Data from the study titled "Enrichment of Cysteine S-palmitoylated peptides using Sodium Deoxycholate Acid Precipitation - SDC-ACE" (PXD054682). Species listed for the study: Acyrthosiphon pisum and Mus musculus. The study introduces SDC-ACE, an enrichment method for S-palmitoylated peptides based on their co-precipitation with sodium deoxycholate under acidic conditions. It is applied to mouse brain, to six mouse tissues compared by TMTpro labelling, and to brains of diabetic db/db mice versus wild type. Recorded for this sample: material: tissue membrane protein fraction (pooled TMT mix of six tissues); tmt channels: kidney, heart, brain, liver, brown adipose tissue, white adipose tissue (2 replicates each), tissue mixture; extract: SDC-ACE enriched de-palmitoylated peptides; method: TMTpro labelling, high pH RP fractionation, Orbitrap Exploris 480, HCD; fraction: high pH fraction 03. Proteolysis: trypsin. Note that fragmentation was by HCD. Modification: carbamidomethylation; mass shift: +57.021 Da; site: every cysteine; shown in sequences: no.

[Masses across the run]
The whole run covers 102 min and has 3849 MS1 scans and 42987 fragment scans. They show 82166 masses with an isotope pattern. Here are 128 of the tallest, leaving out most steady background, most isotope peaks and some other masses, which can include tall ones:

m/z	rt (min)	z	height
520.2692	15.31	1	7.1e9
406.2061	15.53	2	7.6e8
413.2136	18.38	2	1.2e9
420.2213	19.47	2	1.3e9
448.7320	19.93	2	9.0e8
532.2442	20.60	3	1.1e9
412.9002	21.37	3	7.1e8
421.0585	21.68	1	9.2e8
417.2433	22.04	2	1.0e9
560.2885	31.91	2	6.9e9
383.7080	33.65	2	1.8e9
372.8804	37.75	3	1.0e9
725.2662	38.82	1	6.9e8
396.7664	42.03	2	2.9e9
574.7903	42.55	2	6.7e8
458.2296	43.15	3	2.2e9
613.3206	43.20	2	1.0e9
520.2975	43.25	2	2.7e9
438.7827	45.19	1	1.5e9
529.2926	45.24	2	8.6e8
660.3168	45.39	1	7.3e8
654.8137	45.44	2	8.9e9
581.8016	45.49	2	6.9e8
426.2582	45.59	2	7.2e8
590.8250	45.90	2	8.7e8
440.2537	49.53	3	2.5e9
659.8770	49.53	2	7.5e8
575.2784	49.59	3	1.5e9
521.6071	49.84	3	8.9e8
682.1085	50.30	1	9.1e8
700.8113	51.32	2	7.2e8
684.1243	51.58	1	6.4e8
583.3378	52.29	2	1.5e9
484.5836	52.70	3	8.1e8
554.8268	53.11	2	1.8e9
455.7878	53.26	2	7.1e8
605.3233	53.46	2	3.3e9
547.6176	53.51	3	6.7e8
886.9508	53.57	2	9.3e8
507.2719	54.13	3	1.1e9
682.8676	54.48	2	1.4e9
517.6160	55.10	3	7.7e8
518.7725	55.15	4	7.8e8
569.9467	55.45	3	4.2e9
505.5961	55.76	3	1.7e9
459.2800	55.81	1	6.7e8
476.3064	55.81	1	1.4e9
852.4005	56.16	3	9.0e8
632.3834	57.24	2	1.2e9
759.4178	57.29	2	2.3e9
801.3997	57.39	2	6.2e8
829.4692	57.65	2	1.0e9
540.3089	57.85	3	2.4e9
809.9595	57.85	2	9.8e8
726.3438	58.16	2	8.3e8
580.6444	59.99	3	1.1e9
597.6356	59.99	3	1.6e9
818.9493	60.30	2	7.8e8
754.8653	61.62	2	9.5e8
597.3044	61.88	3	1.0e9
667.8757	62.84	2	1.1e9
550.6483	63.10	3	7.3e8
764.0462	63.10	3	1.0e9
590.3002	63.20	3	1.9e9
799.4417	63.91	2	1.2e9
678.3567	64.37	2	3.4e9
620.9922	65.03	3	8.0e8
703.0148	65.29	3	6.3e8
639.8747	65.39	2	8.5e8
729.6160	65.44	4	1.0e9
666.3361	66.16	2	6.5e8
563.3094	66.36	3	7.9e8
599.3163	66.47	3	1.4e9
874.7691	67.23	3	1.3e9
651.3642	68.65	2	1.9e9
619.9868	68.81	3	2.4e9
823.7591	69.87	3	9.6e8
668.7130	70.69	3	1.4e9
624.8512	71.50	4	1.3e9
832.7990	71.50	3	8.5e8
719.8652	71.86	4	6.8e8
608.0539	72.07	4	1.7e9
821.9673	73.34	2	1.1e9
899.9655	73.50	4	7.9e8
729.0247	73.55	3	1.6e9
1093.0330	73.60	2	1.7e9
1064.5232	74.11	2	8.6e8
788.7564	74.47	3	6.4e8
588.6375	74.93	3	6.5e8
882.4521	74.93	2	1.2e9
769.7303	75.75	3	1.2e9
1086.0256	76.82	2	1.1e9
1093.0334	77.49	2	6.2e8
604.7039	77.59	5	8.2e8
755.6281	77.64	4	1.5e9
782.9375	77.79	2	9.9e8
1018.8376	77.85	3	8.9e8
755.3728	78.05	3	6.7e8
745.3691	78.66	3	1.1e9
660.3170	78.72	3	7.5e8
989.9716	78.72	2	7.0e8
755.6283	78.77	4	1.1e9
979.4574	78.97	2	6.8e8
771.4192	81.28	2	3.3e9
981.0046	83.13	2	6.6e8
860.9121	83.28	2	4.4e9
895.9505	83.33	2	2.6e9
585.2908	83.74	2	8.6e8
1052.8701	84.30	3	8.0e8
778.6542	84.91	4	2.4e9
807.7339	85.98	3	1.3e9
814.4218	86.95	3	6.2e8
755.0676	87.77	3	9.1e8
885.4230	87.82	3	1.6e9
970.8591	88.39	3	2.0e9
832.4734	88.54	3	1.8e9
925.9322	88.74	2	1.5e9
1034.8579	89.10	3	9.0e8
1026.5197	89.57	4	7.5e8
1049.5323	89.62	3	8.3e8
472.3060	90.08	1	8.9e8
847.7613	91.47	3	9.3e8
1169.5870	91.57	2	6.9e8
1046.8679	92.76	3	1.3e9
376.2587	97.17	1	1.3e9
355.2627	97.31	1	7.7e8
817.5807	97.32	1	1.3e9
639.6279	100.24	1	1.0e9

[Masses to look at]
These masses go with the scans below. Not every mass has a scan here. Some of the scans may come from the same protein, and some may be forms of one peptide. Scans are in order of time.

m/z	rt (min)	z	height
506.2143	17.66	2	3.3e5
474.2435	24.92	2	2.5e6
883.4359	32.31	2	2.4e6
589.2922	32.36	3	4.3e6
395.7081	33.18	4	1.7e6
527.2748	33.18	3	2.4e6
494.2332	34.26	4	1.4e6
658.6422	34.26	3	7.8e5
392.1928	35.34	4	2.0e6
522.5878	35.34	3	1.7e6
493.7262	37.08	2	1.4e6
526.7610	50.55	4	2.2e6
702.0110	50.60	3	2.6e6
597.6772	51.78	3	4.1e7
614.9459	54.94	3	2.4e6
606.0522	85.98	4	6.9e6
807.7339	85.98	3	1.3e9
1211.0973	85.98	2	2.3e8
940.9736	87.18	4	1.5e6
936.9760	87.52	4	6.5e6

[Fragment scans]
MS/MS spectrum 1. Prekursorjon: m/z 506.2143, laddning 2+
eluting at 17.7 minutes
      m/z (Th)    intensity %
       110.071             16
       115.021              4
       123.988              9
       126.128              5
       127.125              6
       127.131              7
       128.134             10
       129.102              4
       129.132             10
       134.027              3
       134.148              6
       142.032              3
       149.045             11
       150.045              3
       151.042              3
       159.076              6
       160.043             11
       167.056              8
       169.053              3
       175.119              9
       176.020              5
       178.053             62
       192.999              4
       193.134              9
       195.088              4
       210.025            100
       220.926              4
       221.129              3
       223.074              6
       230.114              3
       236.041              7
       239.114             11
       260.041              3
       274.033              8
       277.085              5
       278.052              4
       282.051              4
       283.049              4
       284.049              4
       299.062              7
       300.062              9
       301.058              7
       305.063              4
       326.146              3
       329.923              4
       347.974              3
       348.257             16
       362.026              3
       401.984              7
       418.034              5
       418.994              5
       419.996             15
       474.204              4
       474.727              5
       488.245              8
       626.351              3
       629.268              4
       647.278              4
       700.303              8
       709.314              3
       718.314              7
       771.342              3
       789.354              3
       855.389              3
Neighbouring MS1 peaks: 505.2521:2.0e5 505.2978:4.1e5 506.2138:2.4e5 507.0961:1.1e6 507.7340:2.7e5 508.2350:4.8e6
Match: THSYGTAAM[Oxidation]G (prob. 80%)
From: NADH dehydrogenase [ubiquinone] 1 alpha subcomplex subunit 11 (Ndufa11, Q9D8B4), if the peptide is right
Fragment annotation: {"imm H": 110.071, "y2-CH4SO": 159.076, "y2": 223.074, "y3-CH4SO": 230.114, "b2": 239.114, "b3": 326.146, "b6-H2O": 629.268, "b6": 647.278, "b7-H2O": 700.303, "y8-CH4SO": 709.314, "b7": 718.314, "b8-H2O": 771.342, "b8": 789.354}

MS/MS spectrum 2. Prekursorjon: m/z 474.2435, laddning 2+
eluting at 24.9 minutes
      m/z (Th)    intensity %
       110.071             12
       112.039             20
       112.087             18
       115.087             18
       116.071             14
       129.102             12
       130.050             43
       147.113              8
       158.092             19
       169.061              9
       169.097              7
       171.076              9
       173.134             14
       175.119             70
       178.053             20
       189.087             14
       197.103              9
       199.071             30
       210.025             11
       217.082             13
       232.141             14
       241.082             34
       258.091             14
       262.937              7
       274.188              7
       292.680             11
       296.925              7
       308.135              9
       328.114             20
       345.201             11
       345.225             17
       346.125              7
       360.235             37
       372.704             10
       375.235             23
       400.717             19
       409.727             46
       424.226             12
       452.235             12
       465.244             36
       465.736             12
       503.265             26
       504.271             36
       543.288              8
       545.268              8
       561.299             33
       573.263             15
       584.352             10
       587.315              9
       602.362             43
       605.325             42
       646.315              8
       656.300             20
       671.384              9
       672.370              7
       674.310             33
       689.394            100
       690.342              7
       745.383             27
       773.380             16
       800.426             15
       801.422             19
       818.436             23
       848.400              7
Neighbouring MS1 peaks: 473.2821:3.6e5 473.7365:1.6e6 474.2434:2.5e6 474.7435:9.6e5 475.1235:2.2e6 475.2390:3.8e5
Match: no peptide assigned

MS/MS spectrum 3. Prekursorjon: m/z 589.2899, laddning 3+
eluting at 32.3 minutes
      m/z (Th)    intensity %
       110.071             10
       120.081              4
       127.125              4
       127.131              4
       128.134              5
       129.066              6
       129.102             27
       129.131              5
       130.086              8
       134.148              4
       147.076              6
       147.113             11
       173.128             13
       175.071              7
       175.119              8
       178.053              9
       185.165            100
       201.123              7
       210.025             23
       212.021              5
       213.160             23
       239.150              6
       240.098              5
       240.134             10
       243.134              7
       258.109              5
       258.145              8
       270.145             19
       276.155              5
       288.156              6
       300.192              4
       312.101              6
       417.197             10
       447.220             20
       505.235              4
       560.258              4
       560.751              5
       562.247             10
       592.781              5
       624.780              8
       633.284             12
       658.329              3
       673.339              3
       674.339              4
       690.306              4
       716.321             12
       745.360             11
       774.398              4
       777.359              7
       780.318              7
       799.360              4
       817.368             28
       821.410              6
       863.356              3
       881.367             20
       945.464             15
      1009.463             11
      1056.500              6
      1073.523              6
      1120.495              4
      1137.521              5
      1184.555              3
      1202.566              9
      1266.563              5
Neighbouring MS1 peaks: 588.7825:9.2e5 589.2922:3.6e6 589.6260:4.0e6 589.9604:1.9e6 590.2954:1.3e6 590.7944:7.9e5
Match: VISSIEQKTM[Oxidation]ADGNEK (prob. 90%)
From: 14-3-3 protein eta (Ywhah, P68510)
Fragment annotation: {"y1-H2O": 129.102, "y1-NH3": 130.086, "int(SS-CO)": 147.076, "y1": 147.113, "int(IS-CO)": 173.128, "int(SS)": 175.071, "a2": 185.165, "int(IS)": 201.123, "b2": 213.160, "int(EQ-H2O)": 240.098, "int(IE)": 243.134, "int(EQ)": 258.109, "y2-H2O": 258.145, "int(ISS-H2O)": 270.145, "y2": 276.155, "int(ISS)": 288.156, "b3": 300.192, "int(SSIE)": 417.197, "y4": 447.220, "y9^2": 505.235, "y10-H2O^2": 560.258, "y10-NH3^2": 560.751, "y5": 562.247, "y11-H2O^2": 624.780, "y6": 633.284, "y7-CH4SO": 716.321, "y14-CH4SO^2": 745.360, "y14^2": 777.359, "y7": 780.318, "y8-CH4SO": 817.368, "y8-H2O": 863.356, "y8": 881.367, "y9-CH4SO": 945.464, "y9": 1009.463, "y10-CH4SO": 1073.523, "y10-NH3": 1120.495, "y10": 1137.521, "y11-CH4SO": 1202.566, "y11": 1266.563}

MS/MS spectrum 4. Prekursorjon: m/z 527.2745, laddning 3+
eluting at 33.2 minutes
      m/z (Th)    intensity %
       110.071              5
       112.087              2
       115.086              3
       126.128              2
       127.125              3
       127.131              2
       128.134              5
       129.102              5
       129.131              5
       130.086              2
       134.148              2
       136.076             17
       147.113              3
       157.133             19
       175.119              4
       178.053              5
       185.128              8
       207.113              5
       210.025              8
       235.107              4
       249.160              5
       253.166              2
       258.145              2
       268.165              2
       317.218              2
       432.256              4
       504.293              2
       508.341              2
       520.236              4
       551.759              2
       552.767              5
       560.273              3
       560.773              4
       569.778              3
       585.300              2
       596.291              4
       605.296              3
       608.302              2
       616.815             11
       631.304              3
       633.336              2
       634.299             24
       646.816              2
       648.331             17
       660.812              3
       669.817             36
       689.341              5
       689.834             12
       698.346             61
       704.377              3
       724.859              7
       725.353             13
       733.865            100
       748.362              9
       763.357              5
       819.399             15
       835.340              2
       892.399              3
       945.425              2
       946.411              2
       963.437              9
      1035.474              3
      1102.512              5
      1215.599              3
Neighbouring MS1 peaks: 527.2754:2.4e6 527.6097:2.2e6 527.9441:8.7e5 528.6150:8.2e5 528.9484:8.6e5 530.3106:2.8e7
Match: IAYLRAEDSEREK (prob. 99%)
From: Mitochondrial potassium channel (Ccdc51, Q3URS9)
Fragment annotation: {"imm R-NH3": 112.087, "y1-H2O": 129.102, "y1-NH3": 130.086, "imm Y": 136.076, "y1": 147.113, "a2": 157.133, "b2": 185.128, "int(AY-CO)": 207.113, "int(AY)": 235.107, "y2-H2O": 258.145, "y3": 432.256, "int(AYLR)": 504.293, "y9-NH3^2": 551.759, "y9^2": 560.273, "y9^2 M+1": 560.773, "y10-NH3^2": 608.302, "y10^2": 616.815, "y5-NH3": 631.304, "y5": 648.331, "y11-H2O^2": 689.341, "y11-NH3^2": 689.834, "y11^2": 698.346, "y12-H2O^2": 724.859, "y12-NH3^2": 725.353, "y12^2": 733.865, "y6": 763.357, "y7": 892.399, "y8-H2O": 945.425, "y8-NH3": 946.411, "y8": 963.437, "y9-NH3": 1102.512, "y10-NH3": 1215.599}

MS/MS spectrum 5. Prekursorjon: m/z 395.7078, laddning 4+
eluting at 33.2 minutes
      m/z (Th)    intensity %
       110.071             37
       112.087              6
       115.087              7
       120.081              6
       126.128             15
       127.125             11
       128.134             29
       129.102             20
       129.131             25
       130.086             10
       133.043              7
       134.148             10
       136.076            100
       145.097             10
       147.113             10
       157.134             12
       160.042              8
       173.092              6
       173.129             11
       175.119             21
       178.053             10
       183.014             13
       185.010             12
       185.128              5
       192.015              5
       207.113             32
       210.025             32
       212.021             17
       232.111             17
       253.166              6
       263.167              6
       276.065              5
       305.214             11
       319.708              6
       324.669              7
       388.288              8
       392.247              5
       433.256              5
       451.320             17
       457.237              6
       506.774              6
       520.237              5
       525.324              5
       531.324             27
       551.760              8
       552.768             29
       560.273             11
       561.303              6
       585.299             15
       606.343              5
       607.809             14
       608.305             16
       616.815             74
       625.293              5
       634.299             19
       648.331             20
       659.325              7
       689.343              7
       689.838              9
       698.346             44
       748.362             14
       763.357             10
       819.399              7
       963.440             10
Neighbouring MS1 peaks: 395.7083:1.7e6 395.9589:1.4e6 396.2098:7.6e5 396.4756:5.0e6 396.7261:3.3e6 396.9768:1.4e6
The same neutral mass as scan 4, at another charge and at about the same time. Shared peaks include scan 4's b2, y1, y5, y6, y8, y9^2, y10^2 and y11^2.
Match: IAYLRAEDSEREK (prob. 99%)
From: Mitochondrial potassium channel (Ccdc51, Q3URS9)
Fragment annotation: {"imm R-NH3": 112.087, "y1-H2O": 129.102, "y1-NH3": 130.086, "imm Y": 136.076, "y1": 147.113, "a2": 157.134, "b2": 185.128, "y5^2": 324.669, "int(YLR)": 433.256, "y9-NH3^2": 551.760, "y9^2": 560.273, "y4": 561.303, "y10-H2O^2": 607.809, "y10-NH3^2": 608.305, "y10^2": 616.815, "y5": 648.331, "y11-H2O^2": 689.343, "y11-NH3^2": 689.838, "y11^2": 698.346, "y6": 763.357, "y8": 963.440}

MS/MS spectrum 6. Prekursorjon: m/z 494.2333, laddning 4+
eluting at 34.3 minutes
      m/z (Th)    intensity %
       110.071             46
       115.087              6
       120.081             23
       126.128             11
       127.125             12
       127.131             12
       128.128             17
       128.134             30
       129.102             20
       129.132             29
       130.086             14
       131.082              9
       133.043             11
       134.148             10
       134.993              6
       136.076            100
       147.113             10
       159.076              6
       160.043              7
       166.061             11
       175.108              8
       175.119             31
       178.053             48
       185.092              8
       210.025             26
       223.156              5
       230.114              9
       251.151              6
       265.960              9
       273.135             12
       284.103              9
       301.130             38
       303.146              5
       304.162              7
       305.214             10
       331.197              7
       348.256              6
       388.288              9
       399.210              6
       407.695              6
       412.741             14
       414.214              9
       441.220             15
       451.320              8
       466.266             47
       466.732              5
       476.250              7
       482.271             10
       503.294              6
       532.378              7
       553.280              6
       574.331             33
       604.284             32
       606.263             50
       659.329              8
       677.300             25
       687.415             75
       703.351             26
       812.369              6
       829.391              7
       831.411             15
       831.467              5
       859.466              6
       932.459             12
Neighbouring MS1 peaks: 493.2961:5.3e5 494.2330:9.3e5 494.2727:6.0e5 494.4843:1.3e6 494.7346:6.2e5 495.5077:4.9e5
Match: YRNGDAYTTTQVYHER (prob. 99%)
From: Transmembrane protein 151A (Tmem151a, Q6GQT5) (or a close relative)
Fragment annotation: {"imm H": 110.071, "imm Y": 136.076, "y1": 175.119, "b2-NH3": 303.146, "y2": 304.162, "y6-NH3^2": 407.695, "y3": 441.220, "y7^2": 466.732, "y4": 604.284, "b5": 606.263, "b6": 677.300, "y5": 703.351, "y6": 831.411, "y7": 932.459}

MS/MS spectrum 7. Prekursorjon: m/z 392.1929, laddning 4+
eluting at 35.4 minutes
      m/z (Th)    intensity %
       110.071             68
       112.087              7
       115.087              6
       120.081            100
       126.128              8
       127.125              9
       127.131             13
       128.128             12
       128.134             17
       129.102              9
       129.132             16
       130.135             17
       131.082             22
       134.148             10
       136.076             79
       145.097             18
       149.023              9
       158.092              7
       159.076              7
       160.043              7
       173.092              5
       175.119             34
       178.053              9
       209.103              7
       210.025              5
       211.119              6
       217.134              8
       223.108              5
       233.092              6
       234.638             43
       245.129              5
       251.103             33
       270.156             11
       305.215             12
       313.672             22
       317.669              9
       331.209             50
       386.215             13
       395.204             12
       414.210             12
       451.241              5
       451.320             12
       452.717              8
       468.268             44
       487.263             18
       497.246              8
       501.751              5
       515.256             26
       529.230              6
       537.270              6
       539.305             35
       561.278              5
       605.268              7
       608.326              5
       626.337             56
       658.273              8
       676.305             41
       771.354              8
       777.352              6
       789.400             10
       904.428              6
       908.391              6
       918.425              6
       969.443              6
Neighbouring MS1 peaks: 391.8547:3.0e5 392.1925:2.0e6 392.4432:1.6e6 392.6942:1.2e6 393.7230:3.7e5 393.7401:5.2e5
Match: TARGEFDYSAHGVR (prob. 99%)
From: Transmembrane protein 151A (Tmem151a, Q6GQT5)
Fragment annotation: {"imm H": 110.071, "imm R-NH3": 112.087, "imm F": 120.081, "int(SA-CO)": 131.082, "imm Y": 136.076, "a2": 145.097, "y1-NH3": 158.092, "int(SA)": 159.076, "b2": 173.092, "y1": 175.119, "int(AH)": 209.103, "int(YS-CO)": 223.108, "int(YS-H2O)": 233.092, "y4^2": 234.638, "int(YS)": 251.103, "y5^2": 270.156, "y6^2": 313.672, "y3": 331.209, "b4": 386.215, "y7^2": 395.204, "int(ARGE)": 414.210, "y4-NH3": 451.241, "y8^2": 452.717, "y4": 468.268, "a5": 487.263, "b5-H2O": 497.246, "b5": 515.256, "y5": 539.305, "y6-H2O": 608.326, "y6": 626.337, "b7": 777.352, "y7": 789.400, "y8": 904.428}

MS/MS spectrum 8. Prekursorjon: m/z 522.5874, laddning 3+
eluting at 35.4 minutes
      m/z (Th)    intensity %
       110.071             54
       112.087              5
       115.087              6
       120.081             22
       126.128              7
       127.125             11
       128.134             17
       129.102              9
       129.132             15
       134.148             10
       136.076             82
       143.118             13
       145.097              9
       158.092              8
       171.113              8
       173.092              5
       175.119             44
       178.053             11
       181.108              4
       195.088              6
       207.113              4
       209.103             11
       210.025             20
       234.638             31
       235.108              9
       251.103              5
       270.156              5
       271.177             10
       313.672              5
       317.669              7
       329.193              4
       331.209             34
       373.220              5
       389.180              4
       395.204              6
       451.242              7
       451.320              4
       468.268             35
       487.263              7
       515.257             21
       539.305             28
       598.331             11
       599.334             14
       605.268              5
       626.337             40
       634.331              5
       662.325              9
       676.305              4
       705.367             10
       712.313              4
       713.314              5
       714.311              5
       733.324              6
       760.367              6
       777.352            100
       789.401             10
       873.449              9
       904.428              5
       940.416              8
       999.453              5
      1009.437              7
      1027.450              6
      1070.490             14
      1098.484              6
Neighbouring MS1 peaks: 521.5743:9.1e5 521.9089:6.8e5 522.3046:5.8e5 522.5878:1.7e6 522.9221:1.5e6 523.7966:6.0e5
Same neutral mass as scan 7, in a different charge state and at about the same time. Shared peaks include that scan's y4^2, y5, y5^2, y6, y6^2, y7, y7^2 and y8.
Match: TARGEFDYSAHGVR (prob. 99%)
From: Transmembrane protein 151A (Tmem151a, Q6GQT5)
Fragment annotation: {"imm H": 110.071, "imm R-NH3": 112.087, "imm F": 120.081, "imm Y": 136.076, "a2": 145.097, "y1-NH3": 158.092, "b2": 173.092, "y1": 175.119, "int(AH-CO)": 181.108, "int(HG)": 195.088, "int(AH)": 209.103, "y4^2": 234.638, "int(YS)": 251.103, "y5^2": 270.156, "y6^2": 313.672, "b3": 329.193, "y3": 331.209, "b7^2": 389.180, "y7^2": 395.204, "y4-NH3": 451.242, "y4": 468.268, "a5": 487.263, "b5": 515.257, "y5": 539.305, "y6": 626.337, "a6": 634.331, "b6": 662.325, "b7": 777.352, "y7": 789.401, "y8": 904.428, "b8": 940.416, "a9": 999.453, "b9-H2O": 1009.437, "b9": 1027.450, "a10": 1070.490, "b10": 1098.484}

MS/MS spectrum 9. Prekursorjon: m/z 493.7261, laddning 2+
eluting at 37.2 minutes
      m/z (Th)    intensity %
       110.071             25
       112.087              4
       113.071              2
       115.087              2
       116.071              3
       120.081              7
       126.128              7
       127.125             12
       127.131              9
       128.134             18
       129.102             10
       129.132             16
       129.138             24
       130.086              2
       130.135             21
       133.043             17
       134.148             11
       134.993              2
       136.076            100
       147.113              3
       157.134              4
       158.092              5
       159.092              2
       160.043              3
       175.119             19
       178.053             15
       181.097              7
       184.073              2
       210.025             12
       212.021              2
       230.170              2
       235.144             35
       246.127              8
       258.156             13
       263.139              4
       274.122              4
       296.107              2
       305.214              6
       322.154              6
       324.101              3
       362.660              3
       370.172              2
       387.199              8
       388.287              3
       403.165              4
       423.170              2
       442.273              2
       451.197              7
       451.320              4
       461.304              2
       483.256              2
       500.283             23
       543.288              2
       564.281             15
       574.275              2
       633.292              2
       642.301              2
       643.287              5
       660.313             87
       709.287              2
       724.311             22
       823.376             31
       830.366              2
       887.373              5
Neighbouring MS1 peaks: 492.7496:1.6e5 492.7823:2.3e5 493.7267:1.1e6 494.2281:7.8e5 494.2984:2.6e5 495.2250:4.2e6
Match: VYCLEM[Oxidation]R (prob. 99%)
From: Mitofusin-2 (Mfn2, Q80U63)
Fragment annotation: {"imm R-NH3": 112.087, "imm C(cam)": 133.043, "imm Y": 136.076, "y1-NH3": 158.092, "y1": 175.119, "a2": 235.144, "y2-CH4SO": 258.156, "b2": 263.139, "y2": 322.154, "y5^2": 362.660, "y3-CH4SO": 387.199, "int(CLE)": 403.165, "b3": 423.170, "y3": 451.197, "y4-CH4SO": 500.283, "y4": 564.281, "y5-CH4SO": 660.313, "y5": 724.311, "y6-CH4SO": 823.376, "y6": 887.373}

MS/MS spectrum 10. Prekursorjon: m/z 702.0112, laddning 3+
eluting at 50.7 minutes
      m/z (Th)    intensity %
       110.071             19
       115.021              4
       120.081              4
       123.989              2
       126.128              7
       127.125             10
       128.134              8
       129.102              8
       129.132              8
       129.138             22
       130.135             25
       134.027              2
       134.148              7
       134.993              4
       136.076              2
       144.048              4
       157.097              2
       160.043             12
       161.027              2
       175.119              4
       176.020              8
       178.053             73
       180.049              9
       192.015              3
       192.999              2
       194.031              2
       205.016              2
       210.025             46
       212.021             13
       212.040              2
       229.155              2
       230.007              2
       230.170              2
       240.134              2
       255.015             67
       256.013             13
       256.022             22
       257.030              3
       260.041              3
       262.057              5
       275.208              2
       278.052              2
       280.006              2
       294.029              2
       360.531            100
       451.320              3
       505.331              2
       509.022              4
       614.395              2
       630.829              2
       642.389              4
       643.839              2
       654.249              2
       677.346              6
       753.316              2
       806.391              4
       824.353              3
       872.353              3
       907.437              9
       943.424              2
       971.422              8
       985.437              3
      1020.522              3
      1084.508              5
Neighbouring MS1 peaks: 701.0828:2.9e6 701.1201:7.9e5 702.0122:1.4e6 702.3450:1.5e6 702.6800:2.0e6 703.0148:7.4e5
Match: VGGTDGHEAFLLTEGSEEKK (prob. 90%)
From: Mitofusin-2 (Mfn2, Q80U63)
Fragment annotation: {"imm H": 110.071, "imm F": 120.081, "a2": 129.102, "b2": 157.097, "y2": 275.208, "y6": 677.346, "b8": 753.316, "y7": 806.391, "b9": 824.353, "y8": 907.437, "a10": 943.424, "b10": 971.422, "y9": 1020.522, "b11": 1084.508}

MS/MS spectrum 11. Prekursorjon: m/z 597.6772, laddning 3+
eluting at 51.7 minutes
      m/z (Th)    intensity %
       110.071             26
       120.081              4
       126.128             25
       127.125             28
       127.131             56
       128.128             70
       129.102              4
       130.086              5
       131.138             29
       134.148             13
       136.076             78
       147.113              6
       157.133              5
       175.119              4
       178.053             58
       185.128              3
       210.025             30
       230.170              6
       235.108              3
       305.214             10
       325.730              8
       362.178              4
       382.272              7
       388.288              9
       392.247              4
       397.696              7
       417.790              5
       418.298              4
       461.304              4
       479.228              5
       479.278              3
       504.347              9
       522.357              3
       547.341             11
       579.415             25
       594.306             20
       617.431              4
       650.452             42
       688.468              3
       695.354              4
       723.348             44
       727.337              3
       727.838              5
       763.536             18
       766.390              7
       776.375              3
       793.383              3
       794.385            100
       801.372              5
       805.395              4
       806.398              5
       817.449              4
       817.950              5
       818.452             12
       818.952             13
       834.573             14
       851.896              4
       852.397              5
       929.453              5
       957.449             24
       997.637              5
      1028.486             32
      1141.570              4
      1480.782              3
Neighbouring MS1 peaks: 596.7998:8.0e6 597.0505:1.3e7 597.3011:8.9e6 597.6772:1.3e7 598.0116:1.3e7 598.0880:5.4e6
Match: unidentified

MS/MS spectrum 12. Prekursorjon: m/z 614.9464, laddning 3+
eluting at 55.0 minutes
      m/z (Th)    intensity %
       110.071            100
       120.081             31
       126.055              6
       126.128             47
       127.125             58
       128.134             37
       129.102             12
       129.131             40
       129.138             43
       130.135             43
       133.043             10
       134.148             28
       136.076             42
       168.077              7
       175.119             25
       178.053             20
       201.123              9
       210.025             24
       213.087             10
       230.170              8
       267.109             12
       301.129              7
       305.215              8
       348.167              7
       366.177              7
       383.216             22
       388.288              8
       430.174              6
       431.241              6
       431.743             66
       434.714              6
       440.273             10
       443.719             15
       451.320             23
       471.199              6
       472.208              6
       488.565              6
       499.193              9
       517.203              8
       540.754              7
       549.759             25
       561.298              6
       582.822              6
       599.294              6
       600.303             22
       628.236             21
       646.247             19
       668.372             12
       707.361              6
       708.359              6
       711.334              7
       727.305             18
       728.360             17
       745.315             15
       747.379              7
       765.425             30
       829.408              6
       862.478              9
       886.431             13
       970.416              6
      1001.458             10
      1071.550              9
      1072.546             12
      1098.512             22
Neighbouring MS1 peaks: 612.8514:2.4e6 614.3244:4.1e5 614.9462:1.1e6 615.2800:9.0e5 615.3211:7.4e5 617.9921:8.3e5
Match: ESYHEVPDGTQCHRK (prob. 99%)
From: NADH dehydrogenase [ubiquinone] 1 alpha subcomplex subunit 11 (Ndufa11, Q9D8B4)
Fragment annotation: {"imm H": 110.071, "y1-H2O": 129.102, "imm C(cam)": 133.043, "imm Y": 136.076, "int(HEV-H2O)": 348.167, "int(HEV)": 366.177, "int(YHE)": 430.174, "y7-H2O^2": 434.714, "y3": 440.273, "y7^2": 443.719, "y12^3": 488.565, "b4-H2O": 499.193, "b4": 517.203, "y9-H2O^2": 540.754, "y9^2": 549.759, "y10^2": 599.294, "y4": 600.303, "b5-H2O": 628.236, "b5": 646.247, "y5-NH3": 711.334, "b6-H2O": 727.305, "y5": 728.360, "b6": 745.315, "y6": 829.408, "y7": 886.431, "y8": 1001.458, "y9": 1098.512}

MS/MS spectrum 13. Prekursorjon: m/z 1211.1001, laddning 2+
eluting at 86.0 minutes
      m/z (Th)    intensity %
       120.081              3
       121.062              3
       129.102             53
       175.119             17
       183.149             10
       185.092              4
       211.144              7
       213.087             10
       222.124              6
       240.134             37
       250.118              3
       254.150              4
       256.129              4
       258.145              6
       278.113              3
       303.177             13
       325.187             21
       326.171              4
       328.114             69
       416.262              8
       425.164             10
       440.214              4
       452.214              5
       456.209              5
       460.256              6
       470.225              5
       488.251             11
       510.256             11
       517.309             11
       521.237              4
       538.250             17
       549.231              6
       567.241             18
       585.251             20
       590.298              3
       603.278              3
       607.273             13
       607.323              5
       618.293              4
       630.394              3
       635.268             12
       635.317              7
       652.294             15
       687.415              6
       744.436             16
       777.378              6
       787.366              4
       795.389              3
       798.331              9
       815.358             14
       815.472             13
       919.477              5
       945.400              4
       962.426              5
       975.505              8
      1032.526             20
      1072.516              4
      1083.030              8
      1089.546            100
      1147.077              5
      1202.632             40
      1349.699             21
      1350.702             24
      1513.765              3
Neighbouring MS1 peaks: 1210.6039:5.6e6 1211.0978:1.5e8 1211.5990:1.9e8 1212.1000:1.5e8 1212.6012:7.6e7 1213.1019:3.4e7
Match: EKPDDPLNYFIGGCAGGLTLGAR (prob. 99%)
From: NADH dehydrogenase [ubiquinone] 1 alpha subcomplex subunit 11 (Ndufa11, Q9D8B4)
Fragment annotation: {"imm F": 120.081, "y1": 175.119, "int(PL-CO)": 183.149, "int(PD-CO)": 185.092, "int(PL)": 211.144, "int(PD)": 213.087, "b2-H2O": 240.134, "int(NY-CO)": 250.118, "b2": 258.145, "int(NY)": 278.113, "y3": 303.177, "int(PLN)": 325.187, "int(DPL)": 326.171, "int(PDD)": 328.114, "y4": 416.262, "int(PDDP)": 425.164, "int(DPLN)": 440.214, "b4-H2O": 452.214, "int(KPDD)": 456.209, "b4": 470.225, "int(PLNY)": 488.251, "y5": 517.309, "int(PDDPL)": 538.250, "b5-H2O": 567.241, "b5": 585.251, "y6": 630.394, "int(PLNYF)": 635.317, "int(PDDPLN)": 652.294, "y7": 687.415, "y8": 744.436, "b7-H2O": 777.378, "b7": 795.389, "y9": 815.472, "y10": 975.505, "y11": 1032.526, "y12": 1089.546, "y13": 1202.632, "y14": 1349.699, "y14 M+1": 1350.702}

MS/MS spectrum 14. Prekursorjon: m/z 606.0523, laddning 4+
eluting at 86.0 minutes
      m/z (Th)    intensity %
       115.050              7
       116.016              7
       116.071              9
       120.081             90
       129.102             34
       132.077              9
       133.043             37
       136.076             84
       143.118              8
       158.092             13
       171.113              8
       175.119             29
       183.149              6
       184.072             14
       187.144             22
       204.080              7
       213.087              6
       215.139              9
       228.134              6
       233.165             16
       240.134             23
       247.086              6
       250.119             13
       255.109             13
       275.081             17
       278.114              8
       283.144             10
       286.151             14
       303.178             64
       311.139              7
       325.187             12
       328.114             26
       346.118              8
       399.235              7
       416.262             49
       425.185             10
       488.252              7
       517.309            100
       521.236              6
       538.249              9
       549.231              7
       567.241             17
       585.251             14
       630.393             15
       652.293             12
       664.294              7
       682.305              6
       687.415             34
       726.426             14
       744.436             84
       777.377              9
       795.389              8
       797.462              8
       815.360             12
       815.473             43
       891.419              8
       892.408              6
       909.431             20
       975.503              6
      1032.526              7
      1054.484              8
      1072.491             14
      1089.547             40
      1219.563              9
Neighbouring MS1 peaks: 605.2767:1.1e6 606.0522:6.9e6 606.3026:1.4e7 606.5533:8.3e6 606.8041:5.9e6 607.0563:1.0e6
Same neutral mass as scan 13, in a different charge state and at about the same time. The peaks in common include that scan's y5, y6, y7, y8, y9, y10, y11 and y12.
Match: EKPDDPLNYFIGGCAGGLTLGAR (prob. 99%)
From: NADH dehydrogenase [ubiquinone] 1 alpha subcomplex subunit 11 (Ndufa11, Q9D8B4)
Fragment annotation: {"int(GG)": 115.050, "imm F": 120.081, "imm C(cam)": 133.043, "imm Y": 136.076, "int(IG-CO)": 143.118, "y1-NH3": 158.092, "int(IG)": 171.113, "y1": 175.119, "int(LT-CO)": 187.144, "int(PD)": 213.087, "int(LT)": 215.139, "int(LN)": 228.134, "b2-H2O": 240.134, "int(NY-CO)": 250.119, "int(GGC)": 275.081, "int(NY)": 278.114, "int(YF-CO)": 283.144, "y3-NH3": 286.151, "y3": 303.178, "int(YF)": 311.139, "int(PLN)": 325.187, "int(PDD)": 328.114, "int(GGCA)": 346.118, "y4-NH3": 399.235, "y4": 416.262, "int(NYF)": 425.185, "y10^2": 488.252, "y5": 517.309, "int(PDDPL)": 538.249, "b5-H2O": 567.241, "b5": 585.251, "y6": 630.393, "int(PDDPLN)": 652.293, "b6-H2O": 664.294, "b6": 682.305, "y7": 687.415, "y8-H2O": 726.426, "y8": 744.436, "b7-H2O": 777.377, "b7": 795.389, "y9-H2O": 797.462, "y9": 815.473, "b8-H2O": 891.419, "b8-NH3": 892.408, "b8": 909.431, "y10": 975.503, "y11": 1032.526, "b9-H2O": 1054.484, "b9": 1072.491, "y12": 1089.547, "b10": 1219.563}

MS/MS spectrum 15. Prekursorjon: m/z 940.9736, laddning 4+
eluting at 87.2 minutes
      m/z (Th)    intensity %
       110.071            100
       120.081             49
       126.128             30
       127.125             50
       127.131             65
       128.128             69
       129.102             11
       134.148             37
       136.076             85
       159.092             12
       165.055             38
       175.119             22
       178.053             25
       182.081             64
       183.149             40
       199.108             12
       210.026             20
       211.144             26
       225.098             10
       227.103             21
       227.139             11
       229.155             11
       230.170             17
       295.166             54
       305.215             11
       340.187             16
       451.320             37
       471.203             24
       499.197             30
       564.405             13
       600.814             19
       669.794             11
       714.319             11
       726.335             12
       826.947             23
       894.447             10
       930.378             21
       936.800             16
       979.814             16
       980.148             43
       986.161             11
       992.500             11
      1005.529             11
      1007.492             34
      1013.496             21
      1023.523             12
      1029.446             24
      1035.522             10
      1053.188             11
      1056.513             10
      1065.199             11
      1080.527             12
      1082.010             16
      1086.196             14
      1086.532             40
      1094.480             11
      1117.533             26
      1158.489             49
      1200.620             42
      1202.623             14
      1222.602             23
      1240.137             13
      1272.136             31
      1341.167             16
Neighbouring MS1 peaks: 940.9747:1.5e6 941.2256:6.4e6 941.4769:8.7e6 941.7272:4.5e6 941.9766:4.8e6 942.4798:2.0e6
Match: VM[Oxidation]DHPGNYVEPTIVTGLAHDAPIVHQETFAPILY (prob. 85%) / VMDHP[Oxidation]GNYVEPTIVTGLAHDAPIVHQETFAPILY (prob. 5%)
The fragments leave the site open.
From: Alpha-aminoadipic semialdehyde dehydrogenase (Aldh7a1, Q9DBF1)
Fragment annotation (first sequence): {"imm H": 110.071, "imm F": 120.081, "imm Y": 136.076, "y1": 182.081, "int(PI-CO)": 183.149, "int(PT)": 199.108, "int(PI)": 211.144, "int(EP)": 227.103, "y2": 295.166, "a4": 471.203, "b4": 499.197, "b12-H2O^2": 669.794, "b13-H2O^2": 726.335, "b8": 930.378, "b26^3": 936.800, "b27^3": 979.814, "b27^3 M+1": 980.148, "b28^3": 1013.496, "b9": 1029.446, "b20^2": 1082.010, "b30^3": 1086.196, "b30^3 M+1": 1086.532, "b21^2": 1117.533, "b10": 1158.489, "b23^2": 1222.602, "b24^2": 1272.136}

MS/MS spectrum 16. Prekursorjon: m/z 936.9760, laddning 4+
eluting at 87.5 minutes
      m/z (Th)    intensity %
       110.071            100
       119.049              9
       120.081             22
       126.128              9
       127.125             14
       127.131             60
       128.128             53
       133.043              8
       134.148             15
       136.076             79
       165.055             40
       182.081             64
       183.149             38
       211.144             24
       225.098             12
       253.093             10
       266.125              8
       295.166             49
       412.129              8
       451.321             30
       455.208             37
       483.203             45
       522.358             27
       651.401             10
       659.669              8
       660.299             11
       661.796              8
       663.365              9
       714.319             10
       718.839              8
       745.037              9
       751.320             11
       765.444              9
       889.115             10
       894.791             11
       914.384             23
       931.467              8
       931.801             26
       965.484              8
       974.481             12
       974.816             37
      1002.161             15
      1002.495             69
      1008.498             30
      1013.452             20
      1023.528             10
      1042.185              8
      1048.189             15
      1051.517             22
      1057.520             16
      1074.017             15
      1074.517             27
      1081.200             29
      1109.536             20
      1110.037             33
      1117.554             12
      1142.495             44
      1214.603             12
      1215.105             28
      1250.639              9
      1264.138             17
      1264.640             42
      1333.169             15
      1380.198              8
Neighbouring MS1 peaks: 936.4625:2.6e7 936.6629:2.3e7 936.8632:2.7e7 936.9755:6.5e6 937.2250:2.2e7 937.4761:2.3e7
Against scan 15, the neutral mass is about 15.99 Da lighter. The peaks in common include that scan's y1 and y2. Shifted by that mass, divided by the ion's charge: scan 15's b4 to 483.203, b8 to 914.384, b9 to 1013.452, b10 to 1142.495, b20^2 to 1074.017.
Match: VMDHPGNYVEPTIVTGLAHDAPIVHQETFAPILY (prob. 90%)
From: Alpha-aminoadipic semialdehyde dehydrogenase (Aldh7a1, Q9DBF1)
Fragment annotation: {"imm H": 110.071, "imm F": 120.081, "imm Y": 136.076, "y1": 182.081, "y2": 295.166, "a4": 455.208, "b4": 483.203, "int(PGNYVE)": 660.299, "b12-H2O^2": 661.796, "b7": 751.320, "b8": 914.384, "b26^3": 931.467, "b26^3 M+1": 931.801, "b27^3": 974.481, "b27^3 M+1": 974.816, "b9": 1013.452, "b20^2": 1074.017, "b20^2 M+1": 1074.517, "b21^2": 1109.536, "b21^2 M+1": 1110.037, "b10": 1142.495, "b23^2": 1214.603, "b23^2 M+1": 1215.105, "b24^2": 1264.138, "b24^2 M+1": 1264.640}

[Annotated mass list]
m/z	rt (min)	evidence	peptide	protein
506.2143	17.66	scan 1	THSYGTAAM[Oxidation]G (uncertain)	Ndufa11, if the peptide is right
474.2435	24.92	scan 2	not assigned	-
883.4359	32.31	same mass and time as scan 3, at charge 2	VISSIEQKTM[Oxidation]ADGNEK	Ywhah
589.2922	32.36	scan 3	VISSIEQKTM[Oxidation]ADGNEK	Ywhah
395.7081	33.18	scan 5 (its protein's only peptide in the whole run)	IAYLRAEDSEREK	Ccdc51 (rests on one peptide)
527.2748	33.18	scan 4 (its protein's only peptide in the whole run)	IAYLRAEDSEREK	Ccdc51 (rests on one peptide)
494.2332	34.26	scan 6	YRNGDAYTTTQVYHER	Tmem151a (or a close relative)
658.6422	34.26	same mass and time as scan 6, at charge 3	YRNGDAYTTTQVYHER	Tmem151a (or a close relative)
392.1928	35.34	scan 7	TARGEFDYSAHGVR	Tmem151a
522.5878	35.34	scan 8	TARGEFDYSAHGVR	Tmem151a
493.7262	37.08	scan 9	VYCLEM[Oxidation]R	Mfn2
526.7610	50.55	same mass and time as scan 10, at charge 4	VGGTDGHEAFLLTEGSEEKK	Mfn2
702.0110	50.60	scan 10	VGGTDGHEAFLLTEGSEEKK	Mfn2
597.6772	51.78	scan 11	not assigned	-
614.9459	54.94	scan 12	ESYHEVPDGTQCHRK	Ndufa11
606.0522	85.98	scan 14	EKPDDPLNYFIGGCAGGLTLGAR	Ndufa11
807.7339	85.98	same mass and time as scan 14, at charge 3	EKPDDPLNYFIGGCAGGLTLGAR	Ndufa11
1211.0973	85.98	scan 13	EKPDDPLNYFIGGCAGGLTLGAR	Ndufa11
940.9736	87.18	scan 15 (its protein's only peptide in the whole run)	VM[Oxidation]DHPGNYVEPTIVTGLAHDAPIVHQETFAPILY (site uncertain)	Aldh7a1 (rests on one peptide)
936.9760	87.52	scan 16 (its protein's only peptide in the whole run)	VMDHPGNYVEPTIVTGLAHDAPIVHQETFAPILY	Aldh7a1 (rests on one peptide)

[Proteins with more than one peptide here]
- Scans 6, 7 and 8: 2 peptides of Transmembrane protein 151A (Tmem151a, Q6GQT5). These scans cover residues 168-183 and 188-201 of its 468 residues. 1 of the peptides could also come from a close relative.
- Scans 9 and 10: 2 peptides of Mitofusin-2 (Mfn2, Q80U63). These scans cover residues 136-155 and 388-394 of its 757 residues.
- Scans 12, 13 and 14: 2 peptides of NADH dehydrogenase [ubiquinone] 1 alpha subcomplex subunit 11 (Ndufa11, Q9D8B4). These scans cover residues 7-21 and 82-104 of its 141 residues. Scan 1 may belong here too.